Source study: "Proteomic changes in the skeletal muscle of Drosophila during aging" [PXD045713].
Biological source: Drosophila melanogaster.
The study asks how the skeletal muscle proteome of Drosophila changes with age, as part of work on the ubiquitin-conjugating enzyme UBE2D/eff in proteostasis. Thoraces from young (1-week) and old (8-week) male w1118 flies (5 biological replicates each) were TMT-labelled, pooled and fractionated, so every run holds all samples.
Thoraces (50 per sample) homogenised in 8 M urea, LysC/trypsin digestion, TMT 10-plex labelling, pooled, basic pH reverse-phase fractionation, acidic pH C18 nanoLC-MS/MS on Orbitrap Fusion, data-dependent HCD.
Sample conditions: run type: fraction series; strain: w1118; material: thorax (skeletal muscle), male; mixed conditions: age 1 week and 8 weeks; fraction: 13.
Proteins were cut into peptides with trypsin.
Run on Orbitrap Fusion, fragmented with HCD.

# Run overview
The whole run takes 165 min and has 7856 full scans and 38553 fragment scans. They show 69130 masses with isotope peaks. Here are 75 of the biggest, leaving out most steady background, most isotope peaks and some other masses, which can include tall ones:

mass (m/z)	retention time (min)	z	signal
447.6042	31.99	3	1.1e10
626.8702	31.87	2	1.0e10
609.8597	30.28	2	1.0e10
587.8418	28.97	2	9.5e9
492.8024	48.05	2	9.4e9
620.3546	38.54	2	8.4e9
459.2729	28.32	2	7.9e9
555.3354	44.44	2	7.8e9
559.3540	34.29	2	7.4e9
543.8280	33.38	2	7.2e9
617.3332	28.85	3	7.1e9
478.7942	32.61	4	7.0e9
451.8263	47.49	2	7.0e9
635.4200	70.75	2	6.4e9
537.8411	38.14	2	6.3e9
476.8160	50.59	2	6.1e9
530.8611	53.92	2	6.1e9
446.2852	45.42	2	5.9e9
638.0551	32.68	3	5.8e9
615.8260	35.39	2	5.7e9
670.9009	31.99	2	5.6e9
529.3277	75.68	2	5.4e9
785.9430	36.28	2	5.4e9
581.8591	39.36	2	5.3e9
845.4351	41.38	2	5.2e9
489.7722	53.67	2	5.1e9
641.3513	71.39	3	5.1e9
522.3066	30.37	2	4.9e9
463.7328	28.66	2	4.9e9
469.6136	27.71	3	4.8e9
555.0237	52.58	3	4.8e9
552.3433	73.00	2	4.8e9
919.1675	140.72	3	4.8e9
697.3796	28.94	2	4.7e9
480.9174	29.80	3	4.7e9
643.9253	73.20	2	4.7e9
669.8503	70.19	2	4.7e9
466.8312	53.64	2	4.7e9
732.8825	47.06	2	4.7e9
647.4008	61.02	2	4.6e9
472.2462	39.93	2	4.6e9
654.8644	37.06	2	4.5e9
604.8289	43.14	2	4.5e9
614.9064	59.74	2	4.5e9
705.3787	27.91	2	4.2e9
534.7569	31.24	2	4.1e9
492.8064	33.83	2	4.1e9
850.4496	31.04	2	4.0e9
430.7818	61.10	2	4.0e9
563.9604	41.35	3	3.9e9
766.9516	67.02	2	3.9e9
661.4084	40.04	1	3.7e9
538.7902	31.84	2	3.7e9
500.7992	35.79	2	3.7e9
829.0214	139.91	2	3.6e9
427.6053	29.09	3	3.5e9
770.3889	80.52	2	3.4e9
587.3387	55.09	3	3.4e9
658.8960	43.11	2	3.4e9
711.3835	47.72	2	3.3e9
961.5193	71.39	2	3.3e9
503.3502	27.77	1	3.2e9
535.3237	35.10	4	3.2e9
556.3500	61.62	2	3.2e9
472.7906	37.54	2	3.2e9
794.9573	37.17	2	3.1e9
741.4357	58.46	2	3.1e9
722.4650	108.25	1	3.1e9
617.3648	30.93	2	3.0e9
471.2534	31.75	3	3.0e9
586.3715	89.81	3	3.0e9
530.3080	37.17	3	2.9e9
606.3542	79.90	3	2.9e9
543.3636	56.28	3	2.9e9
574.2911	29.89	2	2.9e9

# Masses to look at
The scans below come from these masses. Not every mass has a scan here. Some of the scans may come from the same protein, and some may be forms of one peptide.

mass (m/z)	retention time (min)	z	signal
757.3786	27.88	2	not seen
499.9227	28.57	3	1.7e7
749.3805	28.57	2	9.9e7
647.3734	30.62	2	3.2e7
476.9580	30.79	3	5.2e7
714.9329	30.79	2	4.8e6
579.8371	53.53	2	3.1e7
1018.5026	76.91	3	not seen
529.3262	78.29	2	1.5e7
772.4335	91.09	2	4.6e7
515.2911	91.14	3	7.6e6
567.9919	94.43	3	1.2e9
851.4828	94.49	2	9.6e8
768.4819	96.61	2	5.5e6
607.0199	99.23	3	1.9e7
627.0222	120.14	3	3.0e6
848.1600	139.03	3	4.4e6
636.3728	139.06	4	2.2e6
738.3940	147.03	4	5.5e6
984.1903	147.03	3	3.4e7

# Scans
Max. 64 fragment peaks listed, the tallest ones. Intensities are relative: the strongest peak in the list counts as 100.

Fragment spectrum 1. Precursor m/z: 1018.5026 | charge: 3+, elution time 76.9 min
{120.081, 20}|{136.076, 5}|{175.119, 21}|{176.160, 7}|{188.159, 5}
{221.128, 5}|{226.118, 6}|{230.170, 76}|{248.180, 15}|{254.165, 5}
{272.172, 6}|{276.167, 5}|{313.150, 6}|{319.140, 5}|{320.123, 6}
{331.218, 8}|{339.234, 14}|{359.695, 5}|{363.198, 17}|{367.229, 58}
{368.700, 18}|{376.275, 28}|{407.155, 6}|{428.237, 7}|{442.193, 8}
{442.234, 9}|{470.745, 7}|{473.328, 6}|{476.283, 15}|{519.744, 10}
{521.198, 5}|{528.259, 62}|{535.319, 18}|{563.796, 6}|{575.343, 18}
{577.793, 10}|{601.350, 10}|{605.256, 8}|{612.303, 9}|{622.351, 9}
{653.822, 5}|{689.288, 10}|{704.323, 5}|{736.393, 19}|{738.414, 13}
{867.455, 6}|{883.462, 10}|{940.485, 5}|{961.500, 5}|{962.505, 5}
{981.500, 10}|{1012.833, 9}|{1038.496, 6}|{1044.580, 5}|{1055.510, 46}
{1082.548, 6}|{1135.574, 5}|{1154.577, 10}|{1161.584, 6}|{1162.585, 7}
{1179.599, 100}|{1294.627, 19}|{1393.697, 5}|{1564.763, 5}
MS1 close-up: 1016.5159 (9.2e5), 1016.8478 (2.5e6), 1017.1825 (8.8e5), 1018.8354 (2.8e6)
Peak annotations:
ion	m/z
y(10)	1179.60
intact tag	230.17
b(8)^2	528.26
b(1)	367.23
b(8)	1055.51
y(1)	175.12
F immonium	120.08
b(5)	736.39
y(11)	1294.63
b(3)	535.32
b(5)^2	368.70
y(3)	363.20
y(4)	476.28
a(1)	339.23
y(6)	738.41
b(6)	883.46
b(9)^2	577.79
b(8)-17^2	519.74
b(9)	1154.58
y(8)	981.50
b(6)^2	442.23
b(10)-18^2	612.30
b(4)	622.35
internal PTNE	442.19
internal PTNEY	605.26
b(7)^2	470.75
y(10)-18+i	1162.59
y(9)	1082.55
y(10)-18	1161.58
internal FGD	320.12
internal PTN	313.15
internal NEY	407.16
y(7)	867.46
b(5)-18^2	359.70
y(14)	1564.76
internal NFG	319.14
internal PTNEYV	704.32
Y immonium	136.08
b(7)	940.49
y(2)	276.17
y(12)	1393.70
Rank 1: (tmt)-HPASNFGDVSTFGNVDPTNEYVISTR
ID confidence: 99%
From: Arginine kinase 1 (Argk1, P48610)

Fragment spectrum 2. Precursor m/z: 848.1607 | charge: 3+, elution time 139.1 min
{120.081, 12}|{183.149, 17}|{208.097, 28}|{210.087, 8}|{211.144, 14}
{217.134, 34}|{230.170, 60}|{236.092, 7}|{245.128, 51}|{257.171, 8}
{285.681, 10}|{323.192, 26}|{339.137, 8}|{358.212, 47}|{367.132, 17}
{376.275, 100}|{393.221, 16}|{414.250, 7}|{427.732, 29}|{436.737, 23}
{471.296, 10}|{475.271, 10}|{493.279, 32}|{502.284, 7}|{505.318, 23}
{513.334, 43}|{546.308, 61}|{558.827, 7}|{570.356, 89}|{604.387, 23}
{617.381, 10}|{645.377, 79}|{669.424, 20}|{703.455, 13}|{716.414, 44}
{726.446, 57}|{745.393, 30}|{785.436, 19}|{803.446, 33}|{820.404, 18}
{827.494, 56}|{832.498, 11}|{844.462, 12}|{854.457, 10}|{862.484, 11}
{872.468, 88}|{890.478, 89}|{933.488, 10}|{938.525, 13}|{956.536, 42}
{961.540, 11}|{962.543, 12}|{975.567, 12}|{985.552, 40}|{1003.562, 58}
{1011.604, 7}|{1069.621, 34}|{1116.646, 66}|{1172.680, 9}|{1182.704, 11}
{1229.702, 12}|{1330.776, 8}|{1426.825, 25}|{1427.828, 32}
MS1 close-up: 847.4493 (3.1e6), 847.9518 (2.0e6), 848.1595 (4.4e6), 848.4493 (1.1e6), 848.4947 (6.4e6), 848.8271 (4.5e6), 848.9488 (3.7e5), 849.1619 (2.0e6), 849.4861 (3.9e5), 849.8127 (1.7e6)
Peak annotations:
ion	m/z
y(1)	376.28
y(3)	570.36
b(8)	890.48
b(8)-18	872.47
b(5)	645.38
b(10)	1116.65
b(4)	546.31
intact tag	230.17
b(9)	1003.56
y(5)	726.45
y(6)	827.49
internal PF	245.13
internal LPF	358.21
b(6)	716.41
y(2)	513.33
y(7)	956.54
b(9)-18	985.55
y(8)	1069.62
internal PF-28	217.13
b(7)	803.45
y(11)+i	1427.83
y(11)	1426.83
y(4)	669.42
b(7)-18	785.44
internal LP-28	183.15
internal LP	211.14
y(7)-18	938.53
F immonium	120.08
a(9)	975.57
y(9)	1182.70
a(8)	862.48
a(5)	617.38
b(3)	475.27
internal ILPF	471.30
y(3)^2	285.68
y(2)^2	257.17
y(6)^2	414.25
Rank 1: (tmt)-SGTAVASSILPFLLETGVGHK(tmt)
ID confidence: 99%
From: Proteasome-associated protein ECM29 homolog (CG8858, Q9V677)

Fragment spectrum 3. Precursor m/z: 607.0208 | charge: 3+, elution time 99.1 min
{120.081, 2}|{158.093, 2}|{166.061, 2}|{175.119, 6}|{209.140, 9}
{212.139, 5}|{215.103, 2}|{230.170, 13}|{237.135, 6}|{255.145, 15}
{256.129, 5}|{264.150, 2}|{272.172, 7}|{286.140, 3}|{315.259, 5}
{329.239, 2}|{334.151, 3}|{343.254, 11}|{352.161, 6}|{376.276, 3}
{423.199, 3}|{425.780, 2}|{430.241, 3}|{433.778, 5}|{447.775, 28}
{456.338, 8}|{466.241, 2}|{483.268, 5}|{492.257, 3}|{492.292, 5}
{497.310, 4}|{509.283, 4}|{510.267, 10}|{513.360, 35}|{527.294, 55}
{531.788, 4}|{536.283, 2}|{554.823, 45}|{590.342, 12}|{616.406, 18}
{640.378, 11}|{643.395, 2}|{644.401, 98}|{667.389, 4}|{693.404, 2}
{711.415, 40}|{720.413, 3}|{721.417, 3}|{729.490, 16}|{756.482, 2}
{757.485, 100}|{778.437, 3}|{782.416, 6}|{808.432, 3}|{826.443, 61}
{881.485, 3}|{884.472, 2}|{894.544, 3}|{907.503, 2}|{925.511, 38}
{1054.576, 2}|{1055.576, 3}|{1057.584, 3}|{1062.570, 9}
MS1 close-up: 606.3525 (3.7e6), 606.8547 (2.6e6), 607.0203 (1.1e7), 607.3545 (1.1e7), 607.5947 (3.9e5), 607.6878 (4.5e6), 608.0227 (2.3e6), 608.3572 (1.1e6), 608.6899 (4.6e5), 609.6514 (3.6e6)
Peak annotations:
ion	m/z
b(5)	757.49
b(4)	644.40
y(8)	826.44
y(5)	527.29
b(8)^2	554.82
y(7)	711.42
y(9)	925.51
b(3)	513.36
b(6)^2	447.78
a(4)	616.41
a(5)	729.49
y(2)-17	255.15
intact tag	230.17
b(9)^2	590.34
b(1)	343.25
y(6)	640.38
y(5)-17	510.27
y(10)	1062.57
internal HV-28	209.14
b(2)	456.34
y(2)	272.17
y(1)	175.12
internal HVD	352.16
internal HV	237.14
internal PGT	256.13
a(1)	315.26
b(7)^2	497.31
y(10)^2	531.79
y(5)-18	509.28
internal VDA	286.14
y(8)-18	808.43
y(4)	430.24
b(6)	894.54
internal HVDA	423.20
y(7)-18	693.40
internal VD	215.10
y(9)-18	907.50
y(1)-17	158.09
y(5)^2	264.15
Rank 1: (tmt)-IIGMIHVDALPGTPR
ID confidence: 99%
From: RE70135p1 (CG8607-RA, G2J633)

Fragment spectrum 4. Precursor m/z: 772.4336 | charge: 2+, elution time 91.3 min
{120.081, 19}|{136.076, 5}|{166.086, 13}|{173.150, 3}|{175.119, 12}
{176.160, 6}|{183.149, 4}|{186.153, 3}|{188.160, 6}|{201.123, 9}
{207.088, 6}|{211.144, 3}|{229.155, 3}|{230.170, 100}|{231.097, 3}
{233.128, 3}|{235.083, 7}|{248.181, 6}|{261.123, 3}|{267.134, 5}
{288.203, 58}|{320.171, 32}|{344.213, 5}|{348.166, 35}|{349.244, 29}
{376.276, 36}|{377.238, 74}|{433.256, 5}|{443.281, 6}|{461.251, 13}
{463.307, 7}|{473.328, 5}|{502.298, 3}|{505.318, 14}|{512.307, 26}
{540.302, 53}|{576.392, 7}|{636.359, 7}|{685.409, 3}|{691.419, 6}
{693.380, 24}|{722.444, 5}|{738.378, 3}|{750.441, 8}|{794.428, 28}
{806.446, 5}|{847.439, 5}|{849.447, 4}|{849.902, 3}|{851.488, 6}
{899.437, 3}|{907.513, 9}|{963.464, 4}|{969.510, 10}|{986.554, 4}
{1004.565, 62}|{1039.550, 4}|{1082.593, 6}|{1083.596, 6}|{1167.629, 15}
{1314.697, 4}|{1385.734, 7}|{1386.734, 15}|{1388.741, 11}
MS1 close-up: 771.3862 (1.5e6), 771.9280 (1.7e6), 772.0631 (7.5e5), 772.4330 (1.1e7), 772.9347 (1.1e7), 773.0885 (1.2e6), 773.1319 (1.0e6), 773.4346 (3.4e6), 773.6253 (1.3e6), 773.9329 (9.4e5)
Peak annotations:
ion	m/z
intact tag	230.17
b(1)	377.24
y(7)	1004.57
b(2)	540.30
y(1)	376.28
a(1)	349.24
y(5)	794.43
a(2)	512.31
y(4)	693.38
F immonium	120.08
y(8)	1167.63
y(2)	505.32
y(6)	907.51
b(4)	750.44
y(3)	636.36
b(5)	851.49
Y immonium	136.08
a(4)	722.44
internal PL-28	183.15
b(7)	1039.55
y(7)-18	986.55
internal YP	261.12
internal YP-28	233.13
internal PL	211.14
Rank 1: (tmt)-FYPLTGMEK(tmt)
ID confidence: 99%
From: Arginine kinase 1 (Argk1, P48610)

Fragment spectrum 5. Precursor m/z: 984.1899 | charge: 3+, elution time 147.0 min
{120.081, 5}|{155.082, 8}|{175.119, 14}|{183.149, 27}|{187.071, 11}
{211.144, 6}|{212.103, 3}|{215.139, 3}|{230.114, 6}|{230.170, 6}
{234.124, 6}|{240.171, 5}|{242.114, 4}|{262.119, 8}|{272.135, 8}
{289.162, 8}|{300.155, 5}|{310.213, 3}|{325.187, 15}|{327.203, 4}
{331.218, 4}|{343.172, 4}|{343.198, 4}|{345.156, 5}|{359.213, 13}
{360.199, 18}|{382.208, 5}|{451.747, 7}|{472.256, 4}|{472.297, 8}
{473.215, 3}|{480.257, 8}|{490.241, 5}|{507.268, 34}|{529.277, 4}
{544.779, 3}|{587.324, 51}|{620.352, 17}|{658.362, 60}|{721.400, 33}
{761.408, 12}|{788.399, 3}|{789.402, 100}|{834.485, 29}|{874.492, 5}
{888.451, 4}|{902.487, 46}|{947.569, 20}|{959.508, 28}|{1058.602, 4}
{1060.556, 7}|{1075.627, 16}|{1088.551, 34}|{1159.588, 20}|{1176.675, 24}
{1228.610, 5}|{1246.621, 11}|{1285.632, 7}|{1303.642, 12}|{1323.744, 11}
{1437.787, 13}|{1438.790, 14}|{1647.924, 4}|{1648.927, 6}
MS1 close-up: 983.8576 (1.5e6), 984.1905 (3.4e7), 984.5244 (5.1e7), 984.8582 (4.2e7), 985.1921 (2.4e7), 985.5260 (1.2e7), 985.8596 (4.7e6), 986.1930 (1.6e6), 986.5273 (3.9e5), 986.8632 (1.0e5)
Peak annotations:
ion	m/z
b(5)	789.40
b(4)	658.36
b(3)	587.32
b(6)	902.49
y(4)	507.27
b(8)	1088.55
y(6)	721.40
y(7)	834.49
b(7)	959.51
internal PI-28	183.15
y(10)	1176.68
y(8)	947.57
b(9)	1159.59
y(3)	360.20
y(5)	620.35
y(9)	1075.63
internal PIN	325.19
y(12)+i	1438.79
y(1)	175.12
y(12)	1437.79
b(1)	359.21
b(11)	1303.64
a(5)	761.41
internal DA	187.07
b(10)	1246.62
y(11)	1323.74
b(2)	472.30
internal GP	155.08
y(2)-17	272.14
y(2)	289.16
internal NF	262.12
b(11)-18	1285.63
a(8)	1060.56
internal TQ	230.11
internal PI	211.14
intact tag	230.17
y(14)+i	1648.93
internal NF-28	234.12
internal LDA	300.16
F immonium	120.08
y(4)-17	490.24
b(10)-18	1228.61
a(6)	874.49
internal GPIN	382.21
y(3)-17	343.17
internal PINF	472.26
y(14)	1647.92
internal SGP	242.11
y(9)-17	1058.60
internal TQL	343.20
a(1)	331.22
internal TQ-18	212.10
internal LT	215.14
Rank 1: (tmt)-ELDAMLGEASGPINFTQLLTLFANR
ID confidence: 99%
From: Myosin regulatory light chain 2 (Mlc2, P18432)

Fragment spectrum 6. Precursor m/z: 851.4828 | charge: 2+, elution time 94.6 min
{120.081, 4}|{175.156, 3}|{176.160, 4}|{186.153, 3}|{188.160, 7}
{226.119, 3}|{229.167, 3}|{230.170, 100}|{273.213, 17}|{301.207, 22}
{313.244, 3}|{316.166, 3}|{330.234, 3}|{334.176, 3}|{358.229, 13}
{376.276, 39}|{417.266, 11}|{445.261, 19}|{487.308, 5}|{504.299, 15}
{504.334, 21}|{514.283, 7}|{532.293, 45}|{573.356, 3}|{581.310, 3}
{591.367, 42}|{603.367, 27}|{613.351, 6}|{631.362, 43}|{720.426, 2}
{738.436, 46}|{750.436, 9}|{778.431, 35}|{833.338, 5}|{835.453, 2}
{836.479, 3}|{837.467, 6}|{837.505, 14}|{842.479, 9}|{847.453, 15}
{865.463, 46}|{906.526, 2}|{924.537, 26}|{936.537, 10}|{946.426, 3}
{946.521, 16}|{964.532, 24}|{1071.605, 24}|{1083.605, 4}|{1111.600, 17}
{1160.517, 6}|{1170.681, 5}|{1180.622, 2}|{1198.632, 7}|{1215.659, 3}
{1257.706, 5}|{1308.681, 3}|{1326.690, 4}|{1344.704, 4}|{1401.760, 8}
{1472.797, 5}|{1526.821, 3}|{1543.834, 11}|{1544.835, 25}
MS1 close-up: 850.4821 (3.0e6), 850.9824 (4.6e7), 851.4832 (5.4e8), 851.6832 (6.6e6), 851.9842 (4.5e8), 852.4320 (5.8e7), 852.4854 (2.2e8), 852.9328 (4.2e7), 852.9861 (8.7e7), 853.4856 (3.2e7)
Peak annotations:
ion	m/z
intact tag	230.17
b(7)	865.46
y(4)	738.44
b(4)	532.29
b(5)	631.36
y(3)	591.37
y(1)	376.28
b(6)	778.43
a(5)	603.37
y(6)	924.54
y(7)	1071.61
b(8)	964.53
b(1)	301.21
y(2)	504.33
b(3)	445.26
b(9)	1111.60
a(1)	273.21
b(8)-18	946.52
b(7)-18	847.45
a(4)	504.30
y(5)	837.51
b(2)	358.23
a(3)	417.27
a(8)	936.54
a(6)	750.44
precursor-18^2	842.48
y(11)	1401.76
b(10)	1198.63
b(4)-18	514.28
a(7)	837.47
b(5)-18	613.35
y(9)	1257.71
y(8)	1170.68
y(2)-17	487.31
a(9)	1083.61
b(11)	1326.69
F immonium	120.08
y(3)-18	573.36
internal SVF-18	316.17
internal SVF	334.18
a(2)	330.23
b(11)-18	1308.68
b(10)-18	1180.62
y(6)-18	906.53
y(4)-18	720.43
Rank 1: (tmt)-AGSSVFSVFSQK(tmt)
ID confidence: 99%
From: Myosin regulatory light chain 2 (Mlc2, P18432)

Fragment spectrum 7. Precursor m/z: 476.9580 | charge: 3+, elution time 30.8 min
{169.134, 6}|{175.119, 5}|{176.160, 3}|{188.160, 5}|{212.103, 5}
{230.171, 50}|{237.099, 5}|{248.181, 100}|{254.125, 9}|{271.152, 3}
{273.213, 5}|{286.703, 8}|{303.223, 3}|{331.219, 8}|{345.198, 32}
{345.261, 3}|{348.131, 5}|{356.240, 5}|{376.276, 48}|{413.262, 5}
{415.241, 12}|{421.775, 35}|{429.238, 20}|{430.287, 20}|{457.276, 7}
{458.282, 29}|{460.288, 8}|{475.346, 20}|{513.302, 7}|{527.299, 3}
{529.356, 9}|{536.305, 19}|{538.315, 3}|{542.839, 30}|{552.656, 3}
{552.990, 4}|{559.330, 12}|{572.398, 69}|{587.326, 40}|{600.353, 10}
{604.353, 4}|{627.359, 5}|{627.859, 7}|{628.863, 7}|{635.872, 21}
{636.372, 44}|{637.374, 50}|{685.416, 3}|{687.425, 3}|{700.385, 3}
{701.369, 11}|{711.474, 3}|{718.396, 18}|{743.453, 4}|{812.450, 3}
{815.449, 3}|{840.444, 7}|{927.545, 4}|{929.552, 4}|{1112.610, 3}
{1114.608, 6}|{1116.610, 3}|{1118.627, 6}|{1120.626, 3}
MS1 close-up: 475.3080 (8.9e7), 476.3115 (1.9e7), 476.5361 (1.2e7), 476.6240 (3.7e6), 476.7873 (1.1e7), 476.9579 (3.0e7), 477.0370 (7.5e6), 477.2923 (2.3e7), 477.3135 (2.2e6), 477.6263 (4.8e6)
Peak annotations:
ion	m/z
y(3)	572.40
intact tag	230.17
y(1)	376.28
b(3)	587.33
y(5)^2	421.78
b(1)	345.20
y(7)^2	542.84
b(2)	458.28
a(2)	430.29
b(5)^2	429.24
y(2)	475.35
a(3)	559.33
b(4)	701.37
y(3)^2	286.70
b(5)-17	840.44
y(4)-17^2	356.24
y(5)-17^2	413.26
internal NR	271.15
b(7)^2	527.30
y(4)-17	711.47
Rank 1: (tmt)-DLENRPVK(tmt)
ID confidence: 99%
From: GH16255p (jeb, Q95NU8)

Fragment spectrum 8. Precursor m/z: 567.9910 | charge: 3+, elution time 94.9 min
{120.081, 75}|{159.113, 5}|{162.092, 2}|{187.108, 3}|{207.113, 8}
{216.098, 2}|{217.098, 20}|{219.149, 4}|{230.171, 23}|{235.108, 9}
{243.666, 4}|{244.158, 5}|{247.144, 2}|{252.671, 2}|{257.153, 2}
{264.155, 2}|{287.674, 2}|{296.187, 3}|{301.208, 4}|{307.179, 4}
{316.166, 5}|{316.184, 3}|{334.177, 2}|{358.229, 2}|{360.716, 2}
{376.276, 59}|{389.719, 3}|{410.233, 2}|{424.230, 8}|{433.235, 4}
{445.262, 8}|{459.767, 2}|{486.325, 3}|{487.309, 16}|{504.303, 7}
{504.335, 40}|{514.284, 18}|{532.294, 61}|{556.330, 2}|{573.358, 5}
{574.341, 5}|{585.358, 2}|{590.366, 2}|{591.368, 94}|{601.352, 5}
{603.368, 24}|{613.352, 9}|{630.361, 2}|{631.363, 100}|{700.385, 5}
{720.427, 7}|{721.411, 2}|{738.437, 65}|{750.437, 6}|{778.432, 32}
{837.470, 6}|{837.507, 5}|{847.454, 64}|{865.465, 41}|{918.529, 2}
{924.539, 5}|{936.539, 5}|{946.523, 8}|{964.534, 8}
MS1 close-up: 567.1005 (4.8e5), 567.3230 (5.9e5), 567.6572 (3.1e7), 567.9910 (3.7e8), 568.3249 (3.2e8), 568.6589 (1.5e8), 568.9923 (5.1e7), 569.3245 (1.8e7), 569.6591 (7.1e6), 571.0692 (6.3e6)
The same neutral mass as scan 6, at another charge and at about the same time. Recurring here: scan 6's b(7), b(8), y(1), y(2), y(3), y(4), y(5) and y(6).
Peak annotations:
ion	m/z
b(5)	631.36
y(3)	591.37
F immonium	120.08
y(4)	738.44
b(7)-18	847.45
b(4)	532.29
y(1)	376.28
b(7)	865.47
y(2)	504.34
b(6)	778.43
a(5)	603.37
intact tag	230.17
internal FS-18	217.10
b(4)-18	514.28
y(2)-17	487.31
b(5)-18	613.35
internal FS	235.11
b(8)	964.53
internal FS-28	207.11
b(3)	445.26
b(8)-18	946.52
a(4)	504.30
y(4)-18	720.43
a(7)	837.47
a(6)	750.44
internal SV-28	159.11
y(3)-18	573.36
y(2)-17^2	244.16
y(6)	924.54
y(3)-17	574.34
internal SVF-18	316.17
y(5)	837.51
a(8)	936.54
internal VF-28	219.15
b(1)	301.21
y(2)-18	486.33
y(3)^2	296.19
internal SV	187.11
b(2)	358.23
y(3)-17^2	287.67
internal SQ	216.10
y(2)^2	252.67
y(4)-17	721.41
y(4)-18^2	360.72
internal VF	247.14
internal SVF	334.18
Rank 1: (tmt)-AGSSVFSVFSQK(tmt)
ID confidence: 99%
From: Myosin regulatory light chain 2 (Mlc2, P18432)

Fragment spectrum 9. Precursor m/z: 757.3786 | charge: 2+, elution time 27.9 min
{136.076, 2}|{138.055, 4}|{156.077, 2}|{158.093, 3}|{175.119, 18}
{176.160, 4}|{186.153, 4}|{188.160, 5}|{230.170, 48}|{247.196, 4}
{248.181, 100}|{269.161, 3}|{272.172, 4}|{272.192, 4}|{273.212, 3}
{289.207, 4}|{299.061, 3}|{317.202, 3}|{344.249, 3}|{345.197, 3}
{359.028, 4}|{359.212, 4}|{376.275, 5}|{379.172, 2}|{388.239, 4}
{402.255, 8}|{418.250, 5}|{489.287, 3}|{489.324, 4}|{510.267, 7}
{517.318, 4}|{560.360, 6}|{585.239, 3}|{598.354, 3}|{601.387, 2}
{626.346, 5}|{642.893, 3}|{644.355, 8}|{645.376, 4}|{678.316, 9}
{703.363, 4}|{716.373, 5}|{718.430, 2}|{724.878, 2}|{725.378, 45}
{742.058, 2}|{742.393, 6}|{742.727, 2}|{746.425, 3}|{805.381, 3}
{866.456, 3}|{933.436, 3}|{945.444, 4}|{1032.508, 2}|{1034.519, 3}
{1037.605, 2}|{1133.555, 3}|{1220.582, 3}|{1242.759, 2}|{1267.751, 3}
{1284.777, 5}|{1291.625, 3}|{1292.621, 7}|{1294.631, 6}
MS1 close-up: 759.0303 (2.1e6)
Peak annotations:
ion	m/z
intact tag	230.17
precursor-64^2	725.38
y(1)	175.12
b(2)	418.25
a(1)	289.21
b(4)	645.38
b(3)	517.32
a(3)	489.32
y(11)-64	1133.56
b(1)	317.20
y(1)-17	158.09
y(8)-64	805.38
y(9)-64	933.44
b(5)	746.43
a(5)	718.43
y(10)-64	1032.51
Rank 1: (tmt)-STVQTM(ox)SSSNAR
ID confidence: 90%
From: Spaghetti-squash activator, isoform C (sqa, A1Z7Y7)

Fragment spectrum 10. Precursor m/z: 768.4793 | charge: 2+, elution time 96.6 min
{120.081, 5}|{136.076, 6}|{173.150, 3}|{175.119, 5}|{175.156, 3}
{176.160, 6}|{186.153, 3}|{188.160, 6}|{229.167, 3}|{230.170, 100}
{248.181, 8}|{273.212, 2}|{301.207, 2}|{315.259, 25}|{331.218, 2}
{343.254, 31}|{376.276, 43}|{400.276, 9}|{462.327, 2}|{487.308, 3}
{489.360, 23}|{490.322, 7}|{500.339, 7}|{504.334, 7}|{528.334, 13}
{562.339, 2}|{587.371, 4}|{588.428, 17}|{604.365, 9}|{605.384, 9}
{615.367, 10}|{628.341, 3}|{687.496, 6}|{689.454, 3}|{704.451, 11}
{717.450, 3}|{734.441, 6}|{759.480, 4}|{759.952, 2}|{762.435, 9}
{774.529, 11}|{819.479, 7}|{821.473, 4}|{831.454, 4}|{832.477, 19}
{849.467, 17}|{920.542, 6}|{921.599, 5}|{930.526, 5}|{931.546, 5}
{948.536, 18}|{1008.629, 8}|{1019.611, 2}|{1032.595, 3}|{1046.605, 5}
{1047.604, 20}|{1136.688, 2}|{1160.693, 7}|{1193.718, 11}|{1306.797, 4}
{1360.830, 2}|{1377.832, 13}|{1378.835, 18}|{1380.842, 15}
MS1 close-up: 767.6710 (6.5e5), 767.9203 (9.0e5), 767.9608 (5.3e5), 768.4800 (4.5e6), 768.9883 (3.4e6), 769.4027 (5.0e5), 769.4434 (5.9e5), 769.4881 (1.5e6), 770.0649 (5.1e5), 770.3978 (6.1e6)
Peak annotations:
ion	m/z
intact tag	230.17
y(1)	376.28
b(1)	343.25
a(1)	315.26
y(2)	489.36
b(8)	1047.60
b(7)	948.54
b(6)	849.47
y(3)	588.43
b(3)	528.33
y(9)	1193.72
y(5)	774.53
b(4)	615.37
b(2)	400.28
b(5)	762.44
y(7)	1008.63
b(9)	1160.69
a(3)	500.34
y(4)	687.50
a(7)	920.54
a(5)	734.44
y(6)	921.60
F immonium	120.08
b(7)-18	930.53
a(4)	587.37
precursor-18^2	759.48
b(6)-18	831.45
a(6)	821.47
y(8)	1136.69
a(8)	1019.61
Rank 1: (tmt)-IGQSFSVVLK(tmt)
ID confidence: 99%
From: protein-glutamine gamma-glutamyltransferase (Tg, Q9VLU2)

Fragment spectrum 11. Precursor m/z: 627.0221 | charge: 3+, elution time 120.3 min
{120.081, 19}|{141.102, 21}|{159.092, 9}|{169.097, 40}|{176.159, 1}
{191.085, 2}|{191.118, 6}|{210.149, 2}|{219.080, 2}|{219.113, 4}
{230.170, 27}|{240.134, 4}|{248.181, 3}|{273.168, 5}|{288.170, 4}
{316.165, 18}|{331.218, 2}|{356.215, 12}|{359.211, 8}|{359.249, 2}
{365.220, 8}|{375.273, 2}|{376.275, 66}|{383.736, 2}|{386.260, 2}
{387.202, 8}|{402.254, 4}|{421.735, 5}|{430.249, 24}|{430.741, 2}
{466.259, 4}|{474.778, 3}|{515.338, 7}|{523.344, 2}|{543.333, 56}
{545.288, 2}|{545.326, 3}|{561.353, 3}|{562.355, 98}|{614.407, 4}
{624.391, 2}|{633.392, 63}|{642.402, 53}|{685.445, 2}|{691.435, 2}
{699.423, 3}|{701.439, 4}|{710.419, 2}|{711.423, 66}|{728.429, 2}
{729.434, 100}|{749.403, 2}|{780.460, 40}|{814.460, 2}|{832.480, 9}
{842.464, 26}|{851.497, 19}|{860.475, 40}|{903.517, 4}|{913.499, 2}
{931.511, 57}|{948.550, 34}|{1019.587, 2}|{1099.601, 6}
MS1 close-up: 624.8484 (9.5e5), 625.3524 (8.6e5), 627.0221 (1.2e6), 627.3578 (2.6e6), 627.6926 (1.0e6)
Peak annotations:
ion	m/z
b(5)	729.43
y(2)	562.36
y(1)	376.28
b(5)-18	711.42
y(3)	633.39
b(7)	931.51
b(3)	543.33
b(4)	642.40
y(4)	780.46
internal AP	169.10
b(6)	860.48
y(6)	948.55
intact tag	230.17
b(6)-18	842.46
b(2)	430.25
internal AP-28	141.10
y(5)	851.50
F immonium	120.08
internal PAF	316.17
a(6)	832.48
W immonium	159.09
b(1)	359.21
internal APAF	387.20
a(3)	515.34
b(9)	1099.60
internal AF-28	191.12
y(2)-17^2	273.17
internal APA	240.13
a(7)	903.52
a(5)	701.44
internal AF	219.11
a(4)	614.41
a(2)	402.25
y(6)^2	474.78
y(2)-17	545.33
internal SM	219.08
a(1)	331.22
b(4)-18	624.39
b(7)-18	913.50
internal SM-28	191.09
y(1)-17	359.25
y(7)	1019.59
Rank 1: (tmt)-EALVSMAPAFAWK(tmt)
ID confidence: 99%
From: Proteasome-associated protein ECM29 homolog (CG8858, Q9V677)

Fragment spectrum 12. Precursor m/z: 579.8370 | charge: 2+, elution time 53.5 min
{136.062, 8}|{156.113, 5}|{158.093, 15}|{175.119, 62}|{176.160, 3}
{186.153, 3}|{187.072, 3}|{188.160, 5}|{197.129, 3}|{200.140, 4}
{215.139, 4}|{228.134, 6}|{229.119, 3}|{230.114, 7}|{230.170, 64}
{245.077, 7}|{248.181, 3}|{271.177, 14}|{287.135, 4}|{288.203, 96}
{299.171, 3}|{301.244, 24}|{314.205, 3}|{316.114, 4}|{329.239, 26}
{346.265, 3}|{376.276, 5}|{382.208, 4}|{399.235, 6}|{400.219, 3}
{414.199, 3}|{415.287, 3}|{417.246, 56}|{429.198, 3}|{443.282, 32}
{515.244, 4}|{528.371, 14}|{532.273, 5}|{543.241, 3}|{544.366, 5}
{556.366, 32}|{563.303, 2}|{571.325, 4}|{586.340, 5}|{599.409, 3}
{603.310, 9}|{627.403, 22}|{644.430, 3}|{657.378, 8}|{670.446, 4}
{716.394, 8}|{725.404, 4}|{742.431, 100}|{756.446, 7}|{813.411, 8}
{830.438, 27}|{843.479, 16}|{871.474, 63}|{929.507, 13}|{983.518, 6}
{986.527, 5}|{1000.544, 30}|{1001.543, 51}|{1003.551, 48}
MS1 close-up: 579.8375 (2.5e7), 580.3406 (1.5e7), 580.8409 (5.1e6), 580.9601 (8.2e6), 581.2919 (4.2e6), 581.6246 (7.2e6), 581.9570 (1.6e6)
Peak annotations:
ion	m/z
b(5)	742.43
y(2)	288.20
intact tag	230.17
b(6)	871.47
y(1)	175.12
y(3)	417.25
b(2)	443.28
b(3)	556.37
y(7)	830.44
b(1)	329.24
a(1)	301.24
b(4)	627.40
a(6)	843.48
y(1)-17	158.09
a(3)	528.37
y(2)-17	271.18
y(5)	603.31
y(7)-17	813.41
y(6)	716.39
internal DE	245.08
y(3)-18	399.24
internal NL	228.13
y(4)	532.27
precursor-17^2	571.33
internal ADE	316.11
internal NL-28	200.14
y(4)-17	515.24
b(5)-17	725.40
a(2)	415.29
internal NLAD	414.20
internal AD	187.07
a(4)	599.41
internal NLA	299.17
internal LADE	429.20
y(3)-17	400.22
Rank 1: (tmt)-VNLADEIR
ID confidence: 99%
From: Spaghetti-squash activator, isoform C (sqa, A1Z7Y7)

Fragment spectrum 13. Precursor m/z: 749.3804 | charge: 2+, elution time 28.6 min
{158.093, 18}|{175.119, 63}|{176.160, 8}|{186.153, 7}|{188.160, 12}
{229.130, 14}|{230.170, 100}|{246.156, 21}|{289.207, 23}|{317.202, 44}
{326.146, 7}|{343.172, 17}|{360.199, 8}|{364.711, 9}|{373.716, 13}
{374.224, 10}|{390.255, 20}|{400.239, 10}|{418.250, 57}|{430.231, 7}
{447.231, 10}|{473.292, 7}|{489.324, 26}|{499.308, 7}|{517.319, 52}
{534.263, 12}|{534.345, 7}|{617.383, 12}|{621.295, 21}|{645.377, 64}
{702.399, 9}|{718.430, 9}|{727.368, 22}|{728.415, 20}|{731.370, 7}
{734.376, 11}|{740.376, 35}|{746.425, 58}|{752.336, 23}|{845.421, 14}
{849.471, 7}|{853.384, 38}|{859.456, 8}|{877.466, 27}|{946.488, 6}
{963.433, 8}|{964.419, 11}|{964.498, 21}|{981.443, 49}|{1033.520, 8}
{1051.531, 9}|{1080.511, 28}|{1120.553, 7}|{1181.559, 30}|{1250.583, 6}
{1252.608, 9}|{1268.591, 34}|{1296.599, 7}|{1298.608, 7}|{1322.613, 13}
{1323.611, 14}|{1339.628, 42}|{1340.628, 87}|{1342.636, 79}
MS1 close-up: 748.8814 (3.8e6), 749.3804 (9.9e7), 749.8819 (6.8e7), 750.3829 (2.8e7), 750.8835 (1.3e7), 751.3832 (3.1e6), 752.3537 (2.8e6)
Against scan 9, the neutral mass is about 16.00 Da lighter. Recurring here: scan 9's b(1), b(2), b(3), b(4), b(5) and y(1).
Peak annotations:
ion	m/z
intact tag	230.17
b(4)	645.38
y(1)	175.12
b(5)	746.43
b(2)	418.25
b(3)	517.32
y(9)	981.44
b(1)	317.20
y(8)	853.38
precursor-18^2	740.38
y(11)	1181.56
y(10)	1080.51
b(6)	877.47
a(3)	489.32
a(1)	289.21
y(7)	752.34
y(2)	246.16
y(6)	621.30
b(7)	964.50
a(2)	390.26
b(5)-18	728.42
y(1)-17	158.09
y(3)-17	343.17
y(2)-17	229.13
y(5)	534.26
a(4)	617.38
y(9)-17	964.42
b(2)-18	400.24
y(4)	447.23
a(5)	718.43
b(10)	1252.61
b(8)	1051.53
y(9)-18	963.43
b(8)-18	1033.52
y(3)	360.20
b(6)-18	859.46
b(3)-18	499.31
internal TVQT	430.23
b(9)-18	1120.55
a(6)	849.47
b(7)-18	946.49
Rank 1: (tmt)-STVQTMSSSNAR
ID confidence: 99%
From: Spaghetti-squash activator, isoform C (sqa, A1Z7Y7)

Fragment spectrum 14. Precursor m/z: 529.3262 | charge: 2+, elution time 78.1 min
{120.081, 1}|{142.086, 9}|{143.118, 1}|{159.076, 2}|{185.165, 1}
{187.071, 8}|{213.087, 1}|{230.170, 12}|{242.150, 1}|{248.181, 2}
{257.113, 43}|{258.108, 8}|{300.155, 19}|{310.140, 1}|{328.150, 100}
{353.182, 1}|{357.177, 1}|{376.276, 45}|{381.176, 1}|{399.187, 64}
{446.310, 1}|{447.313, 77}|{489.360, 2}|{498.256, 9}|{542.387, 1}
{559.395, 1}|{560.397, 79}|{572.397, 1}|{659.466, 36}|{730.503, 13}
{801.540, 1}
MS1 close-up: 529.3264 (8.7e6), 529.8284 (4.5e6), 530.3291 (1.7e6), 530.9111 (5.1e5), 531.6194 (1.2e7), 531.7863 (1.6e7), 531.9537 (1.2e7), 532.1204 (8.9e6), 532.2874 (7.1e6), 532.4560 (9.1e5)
Peak annotations:
ion	m/z
b(3)	328.15
y(3)	560.40
y(2)	447.31
b(4)	399.19
y(1)	376.28
b(2)	257.11
y(4)	659.47
a(3)	300.16
y(5)	730.50
intact tag	230.17
b(1)	142.09
b(5)	498.26
internal DAA	258.11
internal DA	187.07
internal DA-28	159.08
y(3)-18	542.39
b(4)-18	381.18
internal DAAV	357.18
internal AAV	242.15
y(6)	801.54
b(3)-18	310.14
Rank 1: (ac)-VDAAVLAK(tmt)
ID confidence: 99%
From: Arginine kinase 1 (Argk1, P48610)

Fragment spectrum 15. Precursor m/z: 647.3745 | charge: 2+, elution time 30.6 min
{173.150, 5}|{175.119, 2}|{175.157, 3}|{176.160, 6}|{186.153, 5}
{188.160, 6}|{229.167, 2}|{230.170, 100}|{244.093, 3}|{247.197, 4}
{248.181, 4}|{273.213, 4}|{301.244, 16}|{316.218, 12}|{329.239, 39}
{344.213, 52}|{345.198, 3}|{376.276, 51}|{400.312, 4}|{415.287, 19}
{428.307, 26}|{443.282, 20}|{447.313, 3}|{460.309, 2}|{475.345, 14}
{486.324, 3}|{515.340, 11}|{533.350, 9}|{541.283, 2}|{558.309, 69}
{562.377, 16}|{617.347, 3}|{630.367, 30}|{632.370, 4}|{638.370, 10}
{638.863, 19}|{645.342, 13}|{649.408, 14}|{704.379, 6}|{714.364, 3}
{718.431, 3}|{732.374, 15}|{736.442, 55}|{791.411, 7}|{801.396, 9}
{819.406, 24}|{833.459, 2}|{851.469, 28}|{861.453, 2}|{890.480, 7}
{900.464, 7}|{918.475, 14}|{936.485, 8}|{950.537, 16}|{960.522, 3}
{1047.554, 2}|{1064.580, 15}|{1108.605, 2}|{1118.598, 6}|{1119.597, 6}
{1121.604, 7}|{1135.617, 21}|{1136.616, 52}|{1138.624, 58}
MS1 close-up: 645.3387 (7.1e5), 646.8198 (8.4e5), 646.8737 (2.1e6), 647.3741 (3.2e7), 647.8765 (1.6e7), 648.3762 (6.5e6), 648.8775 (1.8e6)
Peak annotations:
ion	m/z
intact tag	230.17
b(3)	558.31
y(5)	736.44
b(1)	344.21
y(1)	376.28
y(6)	851.47
b(6)	819.41
b(2)	443.28
precursor-17^2	638.86
a(2)	415.29
y(3)	562.38
y(7)	950.54
b(5)	732.37
y(2)	475.35
y(4)	649.41
b(7)	918.48
b(4)	645.34
a(1)	316.22
precursor-18^2	638.37
b(6)-18	801.40
a(6)	791.41
a(7)	890.48
b(7)-18	900.46
a(5)	704.38
b(5)-18	714.36
y(5)-18	718.43
a(4)	617.35
y(6)-18	833.46
b(3)-17	541.28
Rank 1: (tmt)-NVDSSSVK(tmt)
ID confidence: 99%
From: Proteasome-associated protein ECM29 homolog (CG8858, Q9V677)

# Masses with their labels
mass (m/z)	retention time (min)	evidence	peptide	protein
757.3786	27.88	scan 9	(tmt)-STVQTM(ox)SSSNAR	sqa
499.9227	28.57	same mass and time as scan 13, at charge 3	(tmt)-STVQTMSSSNAR	sqa
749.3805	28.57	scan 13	(tmt)-STVQTMSSSNAR	sqa
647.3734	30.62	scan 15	(tmt)-NVDSSSVK(tmt)	CG8858
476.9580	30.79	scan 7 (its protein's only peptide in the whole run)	(tmt)-DLENRPVK(tmt)	jeb (rests on one peptide)
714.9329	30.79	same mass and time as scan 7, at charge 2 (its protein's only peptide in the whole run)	(tmt)-DLENRPVK(tmt)	jeb (rests on one peptide)
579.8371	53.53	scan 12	(tmt)-VNLADEIR	sqa
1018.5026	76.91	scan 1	(tmt)-HPASNFGDVSTFGNVDPTNEYVISTR	Argk1
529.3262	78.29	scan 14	(ac)-VDAAVLAK(tmt)	Argk1
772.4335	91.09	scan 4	(tmt)-FYPLTGMEK(tmt)	Argk1
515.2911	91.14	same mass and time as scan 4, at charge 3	(tmt)-FYPLTGMEK(tmt)	Argk1
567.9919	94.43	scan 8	(tmt)-AGSSVFSVFSQK(tmt)	Mlc2
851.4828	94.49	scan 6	(tmt)-AGSSVFSVFSQK(tmt)	Mlc2
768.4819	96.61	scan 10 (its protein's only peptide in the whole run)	(tmt)-IGQSFSVVLK(tmt)	protein-glutamine gamma-glutamyltransferase (Q9VLU2) (rests on one peptide)
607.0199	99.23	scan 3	(tmt)-IIGMIHVDALPGTPR	RE70135p1 (G2J633)
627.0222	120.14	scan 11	(tmt)-EALVSMAPAFAWK(tmt)	CG8858
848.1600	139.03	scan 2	(tmt)-SGTAVASSILPFLLETGVGHK(tmt)	CG8858
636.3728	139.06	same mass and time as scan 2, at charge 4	(tmt)-SGTAVASSILPFLLETGVGHK(tmt)	CG8858
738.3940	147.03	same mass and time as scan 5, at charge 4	(tmt)-ELDAMLGEASGPINFTQLLTLFANR	Mlc2
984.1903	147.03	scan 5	(tmt)-ELDAMLGEASGPINFTQLLTLFANR	Mlc2

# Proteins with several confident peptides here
- Scans 1, 4 and 14: 3 peptides of Arginine kinase 1 (Argk1, P48610). These scans cover residues 2-9, 99-124 and 167-175 of its 356 residues.
- Scans 2, 11 and 15: 3 peptides of Proteasome-associated protein ECM29 homolog (CG8858, Q9V677). These scans cover residues 424-436, 449-456 and 1268-1288 of its 1890 residues.
- Scans 5, 6 and 8: 2 peptides of Myosin regulatory light chain 2 (Mlc2, P18432). These scans cover residues 64-75 and 115-139 of its 222 residues.
- Scans 9, 12 and 13: 2 peptides of Spaghetti-squash activator, isoform C (sqa, A1Z7Y7). These scans cover residues 545-552 and 701-712 of its 888 residues.